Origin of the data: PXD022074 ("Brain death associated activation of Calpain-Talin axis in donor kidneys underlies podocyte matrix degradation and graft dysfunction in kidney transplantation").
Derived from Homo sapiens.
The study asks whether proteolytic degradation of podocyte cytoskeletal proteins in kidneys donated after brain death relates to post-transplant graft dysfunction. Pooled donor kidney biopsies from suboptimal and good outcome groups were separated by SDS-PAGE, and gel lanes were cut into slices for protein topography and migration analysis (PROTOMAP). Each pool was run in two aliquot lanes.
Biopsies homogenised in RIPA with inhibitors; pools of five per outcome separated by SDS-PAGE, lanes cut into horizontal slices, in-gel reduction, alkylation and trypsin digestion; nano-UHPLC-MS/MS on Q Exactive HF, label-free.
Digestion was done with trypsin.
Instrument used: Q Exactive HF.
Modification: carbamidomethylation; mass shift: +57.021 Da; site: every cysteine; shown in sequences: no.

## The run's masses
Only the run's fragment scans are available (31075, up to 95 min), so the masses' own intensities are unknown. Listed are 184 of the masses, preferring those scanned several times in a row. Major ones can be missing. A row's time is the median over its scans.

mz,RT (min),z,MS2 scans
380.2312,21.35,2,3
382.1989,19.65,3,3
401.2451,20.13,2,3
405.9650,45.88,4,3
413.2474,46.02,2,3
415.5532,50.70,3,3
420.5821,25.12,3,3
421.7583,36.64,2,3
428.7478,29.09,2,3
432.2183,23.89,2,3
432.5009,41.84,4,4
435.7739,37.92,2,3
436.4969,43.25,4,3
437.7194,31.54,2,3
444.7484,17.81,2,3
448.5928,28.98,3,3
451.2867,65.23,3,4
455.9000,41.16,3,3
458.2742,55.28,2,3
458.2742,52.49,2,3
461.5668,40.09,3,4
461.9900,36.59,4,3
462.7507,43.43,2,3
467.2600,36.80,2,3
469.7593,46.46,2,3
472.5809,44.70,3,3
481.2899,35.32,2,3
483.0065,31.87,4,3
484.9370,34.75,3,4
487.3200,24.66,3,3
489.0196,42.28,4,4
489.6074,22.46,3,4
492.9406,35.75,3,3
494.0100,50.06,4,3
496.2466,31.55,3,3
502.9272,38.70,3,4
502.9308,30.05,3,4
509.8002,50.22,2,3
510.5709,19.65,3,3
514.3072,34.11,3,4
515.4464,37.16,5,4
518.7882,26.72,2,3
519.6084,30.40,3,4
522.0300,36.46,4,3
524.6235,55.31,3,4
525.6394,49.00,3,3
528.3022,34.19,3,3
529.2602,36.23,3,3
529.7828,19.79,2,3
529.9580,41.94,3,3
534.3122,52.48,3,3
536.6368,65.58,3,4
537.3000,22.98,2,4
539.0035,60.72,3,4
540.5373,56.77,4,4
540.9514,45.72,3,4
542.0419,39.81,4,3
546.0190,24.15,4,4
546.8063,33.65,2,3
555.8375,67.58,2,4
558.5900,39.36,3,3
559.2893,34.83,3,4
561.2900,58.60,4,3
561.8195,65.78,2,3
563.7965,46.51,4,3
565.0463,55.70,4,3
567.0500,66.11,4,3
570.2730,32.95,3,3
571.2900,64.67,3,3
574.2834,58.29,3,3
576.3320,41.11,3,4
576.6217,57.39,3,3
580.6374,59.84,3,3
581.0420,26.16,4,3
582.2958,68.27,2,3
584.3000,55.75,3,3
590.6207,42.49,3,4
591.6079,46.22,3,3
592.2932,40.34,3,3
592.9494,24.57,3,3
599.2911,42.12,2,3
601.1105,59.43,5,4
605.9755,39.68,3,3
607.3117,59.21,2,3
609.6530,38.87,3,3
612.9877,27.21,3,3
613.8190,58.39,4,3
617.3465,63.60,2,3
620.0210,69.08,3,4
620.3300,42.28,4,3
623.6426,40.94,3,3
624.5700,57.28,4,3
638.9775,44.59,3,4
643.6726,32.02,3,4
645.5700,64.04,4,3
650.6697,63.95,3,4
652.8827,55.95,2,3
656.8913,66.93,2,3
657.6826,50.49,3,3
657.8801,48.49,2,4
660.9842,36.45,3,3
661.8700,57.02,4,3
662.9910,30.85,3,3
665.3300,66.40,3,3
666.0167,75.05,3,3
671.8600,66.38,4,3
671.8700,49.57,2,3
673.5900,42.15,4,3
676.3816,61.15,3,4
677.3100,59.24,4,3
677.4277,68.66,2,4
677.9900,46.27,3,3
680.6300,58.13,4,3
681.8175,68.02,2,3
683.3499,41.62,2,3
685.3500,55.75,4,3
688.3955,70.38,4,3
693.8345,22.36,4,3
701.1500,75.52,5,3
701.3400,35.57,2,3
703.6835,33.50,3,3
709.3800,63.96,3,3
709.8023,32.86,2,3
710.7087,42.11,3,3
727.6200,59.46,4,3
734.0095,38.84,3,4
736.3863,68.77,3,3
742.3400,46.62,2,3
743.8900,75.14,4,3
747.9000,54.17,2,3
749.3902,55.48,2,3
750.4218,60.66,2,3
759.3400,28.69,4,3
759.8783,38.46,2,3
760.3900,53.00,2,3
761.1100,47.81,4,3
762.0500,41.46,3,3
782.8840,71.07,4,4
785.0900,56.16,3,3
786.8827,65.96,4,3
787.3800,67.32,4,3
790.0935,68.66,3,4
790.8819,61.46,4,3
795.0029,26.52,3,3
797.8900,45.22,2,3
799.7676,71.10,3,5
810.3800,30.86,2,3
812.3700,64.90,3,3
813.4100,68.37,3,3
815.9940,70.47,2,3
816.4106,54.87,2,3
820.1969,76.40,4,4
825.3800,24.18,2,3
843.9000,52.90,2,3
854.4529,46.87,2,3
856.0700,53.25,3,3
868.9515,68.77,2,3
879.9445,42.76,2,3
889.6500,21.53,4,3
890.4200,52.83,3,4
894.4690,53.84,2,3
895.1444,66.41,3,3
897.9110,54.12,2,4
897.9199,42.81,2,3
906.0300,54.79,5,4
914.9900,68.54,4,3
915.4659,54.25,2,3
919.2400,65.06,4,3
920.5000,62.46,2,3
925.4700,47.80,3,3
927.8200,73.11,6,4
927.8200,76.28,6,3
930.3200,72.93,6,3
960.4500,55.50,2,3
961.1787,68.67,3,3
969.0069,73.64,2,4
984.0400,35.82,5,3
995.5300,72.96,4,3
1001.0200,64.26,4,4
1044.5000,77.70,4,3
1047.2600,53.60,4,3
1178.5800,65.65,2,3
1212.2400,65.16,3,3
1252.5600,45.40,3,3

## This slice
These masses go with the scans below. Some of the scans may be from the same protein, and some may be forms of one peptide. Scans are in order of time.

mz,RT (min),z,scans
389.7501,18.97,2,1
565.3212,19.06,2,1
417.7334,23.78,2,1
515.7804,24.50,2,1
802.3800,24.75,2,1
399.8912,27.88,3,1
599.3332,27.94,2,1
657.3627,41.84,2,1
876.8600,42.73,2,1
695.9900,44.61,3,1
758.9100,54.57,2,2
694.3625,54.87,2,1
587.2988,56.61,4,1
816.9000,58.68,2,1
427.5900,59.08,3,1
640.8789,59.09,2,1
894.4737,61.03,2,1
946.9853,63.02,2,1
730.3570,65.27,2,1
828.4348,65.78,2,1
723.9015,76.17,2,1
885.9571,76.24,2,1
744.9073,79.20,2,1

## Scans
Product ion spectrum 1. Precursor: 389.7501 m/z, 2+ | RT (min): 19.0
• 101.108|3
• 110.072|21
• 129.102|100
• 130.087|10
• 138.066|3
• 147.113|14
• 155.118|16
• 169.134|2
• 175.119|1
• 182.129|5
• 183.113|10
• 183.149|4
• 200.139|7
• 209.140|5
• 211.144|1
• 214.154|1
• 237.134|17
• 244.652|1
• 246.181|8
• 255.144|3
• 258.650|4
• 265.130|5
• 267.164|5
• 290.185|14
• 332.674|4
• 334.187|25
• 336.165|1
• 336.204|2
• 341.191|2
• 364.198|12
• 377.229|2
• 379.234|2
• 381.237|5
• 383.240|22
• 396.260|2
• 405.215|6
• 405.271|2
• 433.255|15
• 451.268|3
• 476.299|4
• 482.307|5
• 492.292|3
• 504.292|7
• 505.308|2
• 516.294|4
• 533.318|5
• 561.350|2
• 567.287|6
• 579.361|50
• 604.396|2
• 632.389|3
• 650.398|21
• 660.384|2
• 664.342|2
Putative peptide: KAPVHVK - high
Source protein: Bifunctional glutamate/proline--tRNA ligase (EPRS1, P07814)
Ions assigned:
* 147.113 = y1+
* 246.181 = y2+
* 383.240 = y3+
* 482.307 = y4+
* 579.361 = y5+
* 290.185 = y5++
* 650.398 = y6+
* 200.139 = b2+
* 396.260 = b4+
* 533.318 = b5+
* 267.164 = b5++
* 632.389 = b6+
* 129.102 = y1-H2O+
* 130.087 = y1-NH3+
* 182.129 = b2-H2O+
* 183.113 = b2-NH3+
* 379.234 = b4-NH3+
* 516.294 = b5-NH3+
* 258.650 = b5-NH3++
* 101.108 = a1+
* 604.396 = a6+
* 381.237 = prec-NH3++
* 209.140 = VH-CO internal
* 237.134 = VH internal
* 334.187 = PVH internal
* 336.204 = VHV internal
* 433.255 = PVHV internal
* 110.072 = H immonium

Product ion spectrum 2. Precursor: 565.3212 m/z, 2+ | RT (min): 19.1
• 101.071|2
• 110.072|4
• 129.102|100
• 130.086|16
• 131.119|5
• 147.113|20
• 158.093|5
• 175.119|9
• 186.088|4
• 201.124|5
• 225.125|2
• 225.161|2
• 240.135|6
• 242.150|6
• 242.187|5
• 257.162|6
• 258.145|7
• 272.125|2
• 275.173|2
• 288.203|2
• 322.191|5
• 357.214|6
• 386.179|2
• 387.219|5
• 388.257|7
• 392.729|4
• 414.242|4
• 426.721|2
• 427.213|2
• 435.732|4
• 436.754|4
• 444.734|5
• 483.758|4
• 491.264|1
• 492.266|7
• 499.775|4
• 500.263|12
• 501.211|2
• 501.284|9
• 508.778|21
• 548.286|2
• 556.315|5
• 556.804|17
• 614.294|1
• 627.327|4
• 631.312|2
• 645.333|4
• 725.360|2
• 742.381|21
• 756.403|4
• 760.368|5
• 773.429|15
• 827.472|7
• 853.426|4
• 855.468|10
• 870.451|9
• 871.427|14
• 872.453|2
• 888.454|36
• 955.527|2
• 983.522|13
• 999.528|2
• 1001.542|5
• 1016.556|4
Putative peptide: LKDNRDLQK - high
Source protein: Spectrin beta chain, non-erythrocytic 1 (SPTBN1, Q01082)
Ions assigned:
* 147.113 = y1+
* 275.173 = y2+
* 388.257 = y3+
* 773.429 = y6+
* 387.219 = y6++
* 888.454 = y7+
* 444.734 = y7++
* 1016.556 = y8+
* 508.778 = y8++
* 242.187 = b2+
* 357.214 = b3+
* 742.381 = b6+
* 855.468 = b7+
* 983.522 = b8+
* 492.266 = b8++
* 129.102 = y1-H2O+
* 130.086 = y1-NH3+
* 257.162 = y2-H2O+
* 258.145 = y2-NH3+
* 756.403 = y6-NH3+
* 870.451 = y7-H2O+
* 871.427 = y7-NH3+
* 435.732 = y7-H2O++
* 999.528 = y8-NH3+
* 499.775 = y8-H2O++
* 500.263 = y8-NH3++
* 225.161 = b2-NH3+
* 725.360 = b6-NH3+
* 483.758 = b8-NH3++
* 827.472 = a7+
* 556.315 = prec-H2O++
* 556.804 = prec-NH3++
* 242.150 = LQ internal
* 386.179 = DNR internal
* 101.071 = Q immonium

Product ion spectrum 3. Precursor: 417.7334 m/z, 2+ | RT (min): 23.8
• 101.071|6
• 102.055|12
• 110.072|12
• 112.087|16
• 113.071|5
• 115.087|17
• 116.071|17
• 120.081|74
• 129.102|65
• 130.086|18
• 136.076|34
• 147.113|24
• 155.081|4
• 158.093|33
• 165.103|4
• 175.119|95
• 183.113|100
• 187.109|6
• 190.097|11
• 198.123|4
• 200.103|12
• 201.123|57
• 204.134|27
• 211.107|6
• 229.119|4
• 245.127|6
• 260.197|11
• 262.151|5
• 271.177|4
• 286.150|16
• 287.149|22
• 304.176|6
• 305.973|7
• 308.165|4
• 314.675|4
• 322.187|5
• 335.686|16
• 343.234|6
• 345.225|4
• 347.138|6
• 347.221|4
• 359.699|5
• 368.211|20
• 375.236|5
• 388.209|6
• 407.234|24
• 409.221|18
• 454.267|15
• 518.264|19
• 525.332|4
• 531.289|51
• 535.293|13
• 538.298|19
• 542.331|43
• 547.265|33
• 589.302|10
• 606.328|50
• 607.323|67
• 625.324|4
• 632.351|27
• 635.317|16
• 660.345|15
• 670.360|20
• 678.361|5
Putative peptide: REGFGIR - fairly high
Source protein: Tumor protein p63-regulated gene 1-like protein (TPRG1L, Q5T0D9)
Ions assigned:
* 175.119 = y1+
* 345.225 = y3+
* 678.361 = y6+
* 286.150 = b2+
* 547.265 = b5+
* 660.345 = b6+
* 158.093 = y1-NH3+
* 271.177 = y2-NH3+
* 632.351 = a6+
* 409.221 = prec-NH3++
* 102.055 = E immonium
* 112.087 = R-NH3 immonium
* 120.081 = F immonium

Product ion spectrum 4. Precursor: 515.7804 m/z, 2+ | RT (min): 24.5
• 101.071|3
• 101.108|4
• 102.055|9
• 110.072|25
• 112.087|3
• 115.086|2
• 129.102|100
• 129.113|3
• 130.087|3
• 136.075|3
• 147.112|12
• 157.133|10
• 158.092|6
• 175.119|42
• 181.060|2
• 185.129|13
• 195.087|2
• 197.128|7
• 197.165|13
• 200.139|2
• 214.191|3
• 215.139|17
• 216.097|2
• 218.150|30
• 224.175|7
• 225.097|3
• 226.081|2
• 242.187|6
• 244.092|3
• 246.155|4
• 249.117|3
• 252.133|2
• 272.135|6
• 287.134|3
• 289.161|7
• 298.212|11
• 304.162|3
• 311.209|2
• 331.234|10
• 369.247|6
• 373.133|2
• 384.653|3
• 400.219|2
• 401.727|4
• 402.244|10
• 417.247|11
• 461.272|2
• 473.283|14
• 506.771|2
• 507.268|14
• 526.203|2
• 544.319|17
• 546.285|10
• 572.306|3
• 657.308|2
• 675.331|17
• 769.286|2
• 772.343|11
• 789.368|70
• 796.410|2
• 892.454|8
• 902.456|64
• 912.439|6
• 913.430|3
Putative peptide: KLNEEIER - high
Source protein: Serine/threonine-protein kinase MRCK beta (CDC42BPB, Q9Y5S2)
Ions assigned:
* 175.119 = y1+
* 304.162 = y2+
* 417.247 = y3+
* 546.285 = y4+
* 675.331 = y5+
* 789.368 = y6+
* 902.456 = y7+
* 242.187 = b2+
* 158.092 = y1-NH3+
* 287.134 = y2-NH3+
* 400.219 = y3-NH3+
* 772.343 = y6-NH3+
* 224.175 = b2-H2O+
* 101.108 = a1+
* 214.191 = a2+
* 506.771 = prec-H2O++
* 507.268 = prec-NH3++
* 216.097 = NE-CO internal
* 226.081 = NE-H2O internal
* 244.092 = NE internal
* 373.133 = NEE internal
* 102.055 = E immonium
* 112.087 = R-NH3 immonium
* 129.113 = R immonium

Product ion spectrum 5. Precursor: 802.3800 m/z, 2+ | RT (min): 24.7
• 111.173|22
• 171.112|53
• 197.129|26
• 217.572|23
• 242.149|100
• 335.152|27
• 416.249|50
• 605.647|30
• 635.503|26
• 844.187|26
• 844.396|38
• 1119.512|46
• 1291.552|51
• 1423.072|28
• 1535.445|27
Putative peptide: VAAAGDSTSSATLHCR - fairly high
Source protein: Nephrin (NPHS1, O60500)
Ions assigned:
* 335.152 = y2+
* 844.396 = y7+
* 1119.512 = y10+
* 1291.552 = y12+
* 171.112 = b2+
* 242.149 = b3+

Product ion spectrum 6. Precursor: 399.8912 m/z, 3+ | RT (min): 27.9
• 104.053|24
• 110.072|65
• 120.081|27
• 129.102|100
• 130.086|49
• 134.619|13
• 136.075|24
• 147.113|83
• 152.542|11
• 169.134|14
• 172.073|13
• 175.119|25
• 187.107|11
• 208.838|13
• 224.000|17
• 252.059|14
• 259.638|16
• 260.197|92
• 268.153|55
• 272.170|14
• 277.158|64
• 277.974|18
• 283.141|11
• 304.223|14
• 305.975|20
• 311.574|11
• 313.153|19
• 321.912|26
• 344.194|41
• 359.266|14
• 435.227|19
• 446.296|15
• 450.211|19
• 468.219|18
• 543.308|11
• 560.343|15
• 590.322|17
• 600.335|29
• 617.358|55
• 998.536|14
Putative peptide: ATHGTLGNSVLK - high
Source protein: Solute carrier family 22 member 12 (SLC22A12, Q96S37)
Ions assigned:
* 147.113 = y1+
* 260.197 = y2+
* 359.266 = y3+
* 446.296 = y4+
* 560.343 = y5+
* 617.358 = y6+
* 468.219 = b5+
* 129.102 = y1-H2O+
* 130.086 = y1-NH3+
* 543.308 = y5-NH3+
* 600.335 = y6-NH3+
* 450.211 = b5-H2O+
* 172.073 = GN internal
* 187.107 = SV internal
* 110.072 = H immonium

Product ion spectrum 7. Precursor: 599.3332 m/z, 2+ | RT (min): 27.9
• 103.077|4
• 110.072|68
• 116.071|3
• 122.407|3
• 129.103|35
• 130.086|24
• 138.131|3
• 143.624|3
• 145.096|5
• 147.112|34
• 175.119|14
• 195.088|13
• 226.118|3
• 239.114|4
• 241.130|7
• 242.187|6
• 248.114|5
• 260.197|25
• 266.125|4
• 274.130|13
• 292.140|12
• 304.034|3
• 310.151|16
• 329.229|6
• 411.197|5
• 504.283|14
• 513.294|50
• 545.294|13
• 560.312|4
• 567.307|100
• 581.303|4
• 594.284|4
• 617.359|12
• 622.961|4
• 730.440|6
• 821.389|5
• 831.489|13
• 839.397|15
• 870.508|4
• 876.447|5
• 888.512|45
Same neutral mass as scan 6, in a different charge state and at about the same time. The peaks in common include that scan's y1+, y2+ and y6+.
Putative peptide: ATHGTLGNSVLK - high
Source protein: Solute carrier family 22 member 12 (SLC22A12, Q96S37)
Ions assigned:
* 147.112 = y1+
* 260.197 = y2+
* 617.359 = y6+
* 730.440 = y7+
* 831.489 = y8+
* 888.512 = y9+
* 513.294 = y10++
* 310.151 = b3+
* 581.303 = b6+
* 839.397 = b9+
* 129.103 = y1-H2O+
* 130.086 = y1-NH3+
* 242.187 = y2-H2O+
* 870.508 = y9-H2O+
* 504.283 = y10-H2O++
* 292.140 = b3-H2O+
* 821.389 = b9-H2O+
* 411.197 = b9-H2O++
* 145.096 = a2+
* 195.088 = HG internal
* 239.114 = TH internal
* 110.072 = H immonium

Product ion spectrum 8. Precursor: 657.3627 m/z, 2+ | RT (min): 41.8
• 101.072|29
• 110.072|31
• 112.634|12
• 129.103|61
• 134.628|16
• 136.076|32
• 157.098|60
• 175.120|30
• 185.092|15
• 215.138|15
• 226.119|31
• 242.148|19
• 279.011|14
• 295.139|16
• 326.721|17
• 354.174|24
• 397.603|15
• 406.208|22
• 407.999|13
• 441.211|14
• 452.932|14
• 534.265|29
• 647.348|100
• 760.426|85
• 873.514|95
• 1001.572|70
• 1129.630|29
Putative peptide: SPQQLLLQGSSR - high
Source protein: Protein unc-13 homolog B (UNC13B, O14795)
Ions assigned:
* 175.120 = y1+
* 406.208 = y4+
* 534.265 = y5+
* 647.348 = y6+
* 760.426 = y7+
* 873.514 = y8+
* 1001.572 = y9+
* 1129.630 = y10+
* 185.092 = b2+
* 441.211 = b4+
* 295.139 = b3-H2O+
* 157.098 = a2+
* 226.119 = PQ internal
* 242.148 = QL internal
* 101.072 = Q immonium

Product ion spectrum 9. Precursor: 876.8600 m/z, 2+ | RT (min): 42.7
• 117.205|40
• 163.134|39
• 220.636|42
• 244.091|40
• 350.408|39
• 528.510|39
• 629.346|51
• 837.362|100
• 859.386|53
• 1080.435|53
Putative peptide: LGEDEEDQSLDDMEK - low
Source protein: Nephrin (NPHS1, O60500), if the peptide is right
Ions assigned:
* 837.362 = y7+
* 1080.435 = y9+

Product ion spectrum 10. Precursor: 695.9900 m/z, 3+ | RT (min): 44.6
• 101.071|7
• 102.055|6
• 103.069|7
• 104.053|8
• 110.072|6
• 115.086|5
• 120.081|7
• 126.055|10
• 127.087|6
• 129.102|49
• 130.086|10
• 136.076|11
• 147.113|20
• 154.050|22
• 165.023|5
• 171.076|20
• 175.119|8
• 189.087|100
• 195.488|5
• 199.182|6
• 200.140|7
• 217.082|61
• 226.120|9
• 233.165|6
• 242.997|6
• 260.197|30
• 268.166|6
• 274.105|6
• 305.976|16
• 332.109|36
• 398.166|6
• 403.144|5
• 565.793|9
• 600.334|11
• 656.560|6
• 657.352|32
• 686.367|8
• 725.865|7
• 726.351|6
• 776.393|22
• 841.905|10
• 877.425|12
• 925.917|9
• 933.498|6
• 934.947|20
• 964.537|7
Putative peptide: unknown

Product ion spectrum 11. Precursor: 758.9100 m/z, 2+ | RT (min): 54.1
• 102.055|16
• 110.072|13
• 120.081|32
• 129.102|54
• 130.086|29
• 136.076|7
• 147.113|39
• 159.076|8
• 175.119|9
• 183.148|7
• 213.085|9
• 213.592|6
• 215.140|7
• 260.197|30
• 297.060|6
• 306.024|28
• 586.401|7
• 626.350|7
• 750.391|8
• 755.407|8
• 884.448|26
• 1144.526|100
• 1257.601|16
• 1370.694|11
Putative peptide: NRELLEEMEILK - fairly high
Source protein: Serine/threonine-protein kinase MRCK beta (CDC42BPB, Q9Y5S2)
Ions assigned:
* 147.113 = y1+
* 260.197 = y2+
* 626.350 = b5+
* 755.407 = b6+
* 884.448 = b7+
* 1144.526 = b9+
* 1257.601 = b10+
* 1370.694 = b11+
* 129.102 = y1-H2O+
* 130.086 = y1-NH3+
* 750.391 = prec-NH3++
* 102.055 = E immonium

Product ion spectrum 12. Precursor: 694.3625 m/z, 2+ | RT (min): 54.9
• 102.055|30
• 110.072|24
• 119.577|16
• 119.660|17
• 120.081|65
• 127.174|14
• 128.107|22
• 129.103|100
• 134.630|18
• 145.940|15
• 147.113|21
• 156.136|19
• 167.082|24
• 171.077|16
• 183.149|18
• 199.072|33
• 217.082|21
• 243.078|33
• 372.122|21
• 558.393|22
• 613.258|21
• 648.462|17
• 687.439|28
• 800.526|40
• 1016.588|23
Putative peptide: [-17.0265]-QMESELEALKVK - high
Source protein: Serine/threonine-protein kinase MRCK beta (CDC42BPB, Q9Y5S2)
Ions assigned:
* 147.113 = y1+
* 558.393 = y5+
* 687.439 = y6+
* 800.526 = y7+
* 1016.588 = y9+
* 243.078 = b2+
* 372.122 = b3+
* 129.103 = y1-H2O+
* 102.055 = E immonium

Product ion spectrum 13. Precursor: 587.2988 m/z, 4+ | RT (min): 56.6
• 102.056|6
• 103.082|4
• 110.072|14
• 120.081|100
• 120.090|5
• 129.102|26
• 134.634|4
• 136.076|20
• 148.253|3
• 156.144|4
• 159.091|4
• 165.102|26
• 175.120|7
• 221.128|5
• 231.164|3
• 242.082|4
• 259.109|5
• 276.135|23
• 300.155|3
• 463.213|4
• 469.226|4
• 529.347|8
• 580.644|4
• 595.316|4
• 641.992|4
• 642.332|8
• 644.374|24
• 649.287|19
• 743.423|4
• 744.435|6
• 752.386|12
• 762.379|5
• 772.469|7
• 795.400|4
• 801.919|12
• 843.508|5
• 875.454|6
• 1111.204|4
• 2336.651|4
Putative peptide: FQFPSHVTDVSEEAKDLIQR - high
Source protein: Serine/threonine-protein kinase MRCK beta (CDC42BPB, Q9Y5S2)
Ions assigned:
* 175.120 = y1+
* 529.347 = y4+
* 644.374 = y5+
* 772.469 = y6+
* 843.508 = y7+
* 752.386 = y13++
* 801.919 = y14++
* 580.644 = y15+++
* 641.992 = y17+++
* 276.135 = b2+
* 259.109 = b2-NH3+
* 102.056 = E immonium
* 110.072 = H immonium
* 120.081 = F immonium
* 642.332 = y17+++ isotope

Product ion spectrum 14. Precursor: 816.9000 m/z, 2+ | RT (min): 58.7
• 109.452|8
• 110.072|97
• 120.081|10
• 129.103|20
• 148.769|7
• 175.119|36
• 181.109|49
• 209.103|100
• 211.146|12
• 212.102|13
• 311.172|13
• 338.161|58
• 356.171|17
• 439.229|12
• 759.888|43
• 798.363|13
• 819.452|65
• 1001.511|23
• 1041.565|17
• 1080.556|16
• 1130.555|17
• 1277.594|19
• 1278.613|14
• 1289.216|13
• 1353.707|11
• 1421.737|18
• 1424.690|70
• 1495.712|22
Putative peptide: HAFFEGLNWENIR - high
Source protein: Serine/threonine-protein kinase MRCK beta (CDC42BPB, Q9Y5S2)
Ions assigned:
* 175.119 = y1+
* 1001.511 = y8+
* 1130.555 = y9+
* 1424.690 = y11+
* 1495.712 = y12+
* 209.103 = b2+
* 356.171 = b3+
* 338.161 = b3-H2O+
* 181.109 = a2+
* 110.072 = H immonium
* 120.081 = F immonium

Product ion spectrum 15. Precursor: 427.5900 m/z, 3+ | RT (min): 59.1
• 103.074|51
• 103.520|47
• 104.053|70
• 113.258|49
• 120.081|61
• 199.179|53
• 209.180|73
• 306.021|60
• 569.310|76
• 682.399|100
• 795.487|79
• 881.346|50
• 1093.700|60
Putative peptide: MGALLLLSHLGR - fairly high
Source protein: Solute carrier family 22 member 12 (SLC22A12, Q96S37)
Ions assigned:
* 569.310 = y5+
* 682.399 = y6+
* 795.487 = y7+
* 104.053 = M immonium

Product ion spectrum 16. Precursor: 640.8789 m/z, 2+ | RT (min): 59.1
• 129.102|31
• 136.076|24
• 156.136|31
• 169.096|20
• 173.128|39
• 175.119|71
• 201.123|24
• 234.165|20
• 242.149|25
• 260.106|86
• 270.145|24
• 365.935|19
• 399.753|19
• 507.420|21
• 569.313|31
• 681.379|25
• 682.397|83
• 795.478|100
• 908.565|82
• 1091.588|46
The same neutral mass as scan 15, at another charge and at about the same time. The peaks in common include that scan's y5+, y6+ and y7+.
Putative peptide: MGALLLLSHLGR - high
Source protein: Solute carrier family 22 member 12 (SLC22A12, Q96S37)
Ions assigned:
* 175.119 = y1+
* 569.313 = y5+
* 682.397 = y6+
* 795.478 = y7+
* 908.565 = y8+
* 260.106 = b3+
* 173.128 = LS-CO internal
* 201.123 = LS internal
* 242.149 = GAL internal

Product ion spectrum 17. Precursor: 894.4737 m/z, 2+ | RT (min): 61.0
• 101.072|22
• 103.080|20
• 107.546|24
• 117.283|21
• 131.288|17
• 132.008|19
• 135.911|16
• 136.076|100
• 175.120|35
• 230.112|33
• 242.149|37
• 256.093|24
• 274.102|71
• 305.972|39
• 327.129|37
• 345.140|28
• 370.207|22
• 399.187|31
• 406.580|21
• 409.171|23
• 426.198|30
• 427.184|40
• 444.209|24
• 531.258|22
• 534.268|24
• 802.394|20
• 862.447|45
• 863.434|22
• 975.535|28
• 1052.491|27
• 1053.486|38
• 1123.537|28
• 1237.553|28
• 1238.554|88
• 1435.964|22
Putative peptide: QTDVLQQLSIQMANAK - fairly high
Source protein: Cytoplasmic dynein 1 heavy chain 1 (DYNC1H1, Q14204)
Ions assigned:
* 534.268 = y5+
* 862.447 = y8+
* 975.535 = y9+
* 230.112 = b2+
* 345.140 = b3+
* 444.209 = b4+
* 327.129 = b3-H2O+
* 426.198 = b4-H2O+
* 427.184 = b4-NH3+
* 101.072 = a1+
* 370.207 = LQQ internal

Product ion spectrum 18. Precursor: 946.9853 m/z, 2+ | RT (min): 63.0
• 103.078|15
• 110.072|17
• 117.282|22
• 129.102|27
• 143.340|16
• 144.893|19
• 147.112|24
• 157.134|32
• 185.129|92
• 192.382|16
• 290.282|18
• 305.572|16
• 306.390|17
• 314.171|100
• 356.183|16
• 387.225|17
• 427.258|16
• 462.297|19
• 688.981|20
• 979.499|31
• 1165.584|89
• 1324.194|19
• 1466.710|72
Putative peptide: LAEISDVWEEMKTTLK - fairly high
Source protein: Spectrin beta chain, non-erythrocytic 1 (SPTBN1, Q01082)
Ions assigned:
* 147.112 = y1+
* 462.297 = y4+
* 979.499 = y8+
* 1165.584 = y9+
* 1466.710 = y12+
* 185.129 = b2+
* 314.171 = b3+
* 427.258 = b4+
* 129.102 = y1-H2O+
* 157.134 = a2+

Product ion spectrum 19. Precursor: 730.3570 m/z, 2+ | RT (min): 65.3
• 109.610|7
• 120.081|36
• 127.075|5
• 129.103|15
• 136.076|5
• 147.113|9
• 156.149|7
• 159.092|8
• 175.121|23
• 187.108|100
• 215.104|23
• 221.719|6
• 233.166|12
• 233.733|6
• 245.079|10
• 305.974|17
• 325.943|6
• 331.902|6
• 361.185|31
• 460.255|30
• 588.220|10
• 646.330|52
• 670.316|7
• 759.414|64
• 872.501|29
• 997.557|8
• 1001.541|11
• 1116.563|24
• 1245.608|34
Putative peptide: DVEDEILWVGER - high
Source protein: Spectrin beta chain, non-erythrocytic 1 (SPTBN1, Q01082)
Ions assigned:
* 175.121 = y1+
* 361.185 = y3+
* 460.255 = y4+
* 646.330 = y5+
* 759.414 = y6+
* 872.501 = y7+
* 1001.541 = y8+
* 1116.563 = y9+
* 1245.608 = y10+
* 215.104 = b2+
* 588.220 = b5+
* 187.108 = a2+
* 245.079 = ED internal
* 159.092 = W immonium

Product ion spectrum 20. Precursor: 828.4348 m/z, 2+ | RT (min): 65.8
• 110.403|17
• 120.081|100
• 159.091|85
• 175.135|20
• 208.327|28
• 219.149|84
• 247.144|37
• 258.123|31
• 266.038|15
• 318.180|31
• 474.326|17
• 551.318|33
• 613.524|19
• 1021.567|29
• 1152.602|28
Putative peptide: FVAWMNGLSVYQIK - fairly high
Source protein: Cytoplasmic dynein 1 heavy chain 1 (DYNC1H1, Q14204)
Ions assigned:
* 551.318 = y4+
* 1021.567 = y9+
* 1152.602 = y10+
* 247.144 = b2+
* 318.180 = b3+
* 219.149 = a2+
* 258.123 = AW internal
* 120.081 = F immonium
* 159.091 = W immonium

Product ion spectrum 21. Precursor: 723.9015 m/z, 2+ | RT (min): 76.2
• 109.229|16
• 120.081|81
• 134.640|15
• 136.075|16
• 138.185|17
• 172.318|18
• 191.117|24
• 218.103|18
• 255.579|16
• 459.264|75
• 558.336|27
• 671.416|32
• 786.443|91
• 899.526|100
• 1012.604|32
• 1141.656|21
Putative peptide: AFSELLDLVGGLGR - high
Source protein: Solute carrier family 22 member 12 (SLC22A12, Q96S37)
Ions assigned:
* 459.264 = y5+
* 558.336 = y6+
* 671.416 = y7+
* 786.443 = y8+
* 899.526 = y9+
* 1012.604 = y10+
* 1141.656 = y11+
* 191.117 = a2+
* 120.081 = F immonium

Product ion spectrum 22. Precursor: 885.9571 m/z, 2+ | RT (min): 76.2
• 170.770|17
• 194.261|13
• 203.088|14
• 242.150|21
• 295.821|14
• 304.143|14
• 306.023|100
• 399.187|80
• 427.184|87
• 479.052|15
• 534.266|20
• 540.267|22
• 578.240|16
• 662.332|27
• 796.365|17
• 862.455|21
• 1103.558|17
Relative to scan 17, the neutral mass is about 17.03 Da lighter. Shared peaks include scan 17's y5+ and y8+. Moved by the same mass: scan 17's b4+ to 427.184.
Putative peptide: [-17.0265]-QTDVLQQLSIQMANAK - fairly high
Source protein: Cytoplasmic dynein 1 heavy chain 1 (DYNC1H1, Q14204)
Ions assigned:
* 534.266 = y5+
* 662.332 = y6+
* 862.455 = y8+
* 427.184 = b4+
* 540.267 = b5+
* 399.187 = a4+

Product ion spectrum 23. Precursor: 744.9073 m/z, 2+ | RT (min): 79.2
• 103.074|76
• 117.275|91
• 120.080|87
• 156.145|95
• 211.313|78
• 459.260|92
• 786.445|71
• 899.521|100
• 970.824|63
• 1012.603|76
Compared with scan 21, this peptide measures about 42.01 Da heavier. Shared peaks include that scan's y5+, y8+, y9+ and y10+.
Putative peptide: [+42.0106]-AFSELLDLVGGLGR - fairly high
Source protein: Solute carrier family 22 member 12 (SLC22A12, Q96S37)
Ions assigned:
* 459.260 = y5+
* 786.445 = y8+
* 899.521 = y9+
* 1012.603 = y10+
* 120.080 = F immonium

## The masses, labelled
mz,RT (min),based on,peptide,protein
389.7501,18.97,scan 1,KAPVHVK,EPRS1
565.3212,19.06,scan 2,LKDNRDLQK,SPTBN1
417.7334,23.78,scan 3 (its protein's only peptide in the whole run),REGFGIR,TPRG1L (rests on one peptide)
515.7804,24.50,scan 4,KLNEEIER,CDC42BPB
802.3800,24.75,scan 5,VAAAGDSTSSATLHCR,NPHS1
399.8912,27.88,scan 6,ATHGTLGNSVLK,SLC22A12
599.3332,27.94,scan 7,ATHGTLGNSVLK,SLC22A12
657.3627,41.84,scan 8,SPQQLLLQGSSR,UNC13B
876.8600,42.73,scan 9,LGEDEEDQSLDDMEK (uncertain),"NPHS1, if the peptide is right"
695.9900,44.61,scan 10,unknown,-
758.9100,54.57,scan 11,NRELLEEMEILK,CDC42BPB
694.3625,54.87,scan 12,[-17.0265]-QMESELEALKVK,CDC42BPB
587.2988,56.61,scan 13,FQFPSHVTDVSEEAKDLIQR,CDC42BPB
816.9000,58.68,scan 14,HAFFEGLNWENIR,CDC42BPB
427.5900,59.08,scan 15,MGALLLLSHLGR,SLC22A12
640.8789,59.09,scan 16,MGALLLLSHLGR,SLC22A12
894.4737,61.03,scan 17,QTDVLQQLSIQMANAK,DYNC1H1
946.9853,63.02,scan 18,LAEISDVWEEMKTTLK,SPTBN1
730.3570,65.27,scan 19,DVEDEILWVGER,SPTBN1
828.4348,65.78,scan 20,FVAWMNGLSVYQIK,DYNC1H1
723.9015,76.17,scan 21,AFSELLDLVGGLGR,SLC22A12
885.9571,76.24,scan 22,[-17.0265]-QTDVLQQLSIQMANAK,DYNC1H1
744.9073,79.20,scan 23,[+42.0106]-AFSELLDLVGGLGR,SLC22A12

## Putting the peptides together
- Scans 2, 18 and 19: 3 peptides of Spectrin beta chain, non-erythrocytic 1 (SPTBN1, Q01082). These scans cover residues 1037-1052, 1271-1279 and 1493-1504 of its 2364 residues.
- Scans 4, 11, 12, 13 and 14: 5 peptides of Serine/threonine-protein kinase MRCK beta (CDC42BPB, Q9Y5S2). These scans cover residues 300-319, 339-351, 489-496, 656-667 and 918-929 of its 1711 residues.
- Scans 6, 7, 15, 16, 21 and 23: 3 peptides of Solute carrier family 22 member 12 (SLC22A12, Q96S37). These scans cover residues 2-15, 394-405 and 538-549 of its 553 residues.
- Scans 17, 20 and 22: 2 peptides of Cytoplasmic dynein 1 heavy chain 1 (DYNC1H1, Q14204). These scans cover residues 1850-1865 and 2949-2962 of its 4646 residues.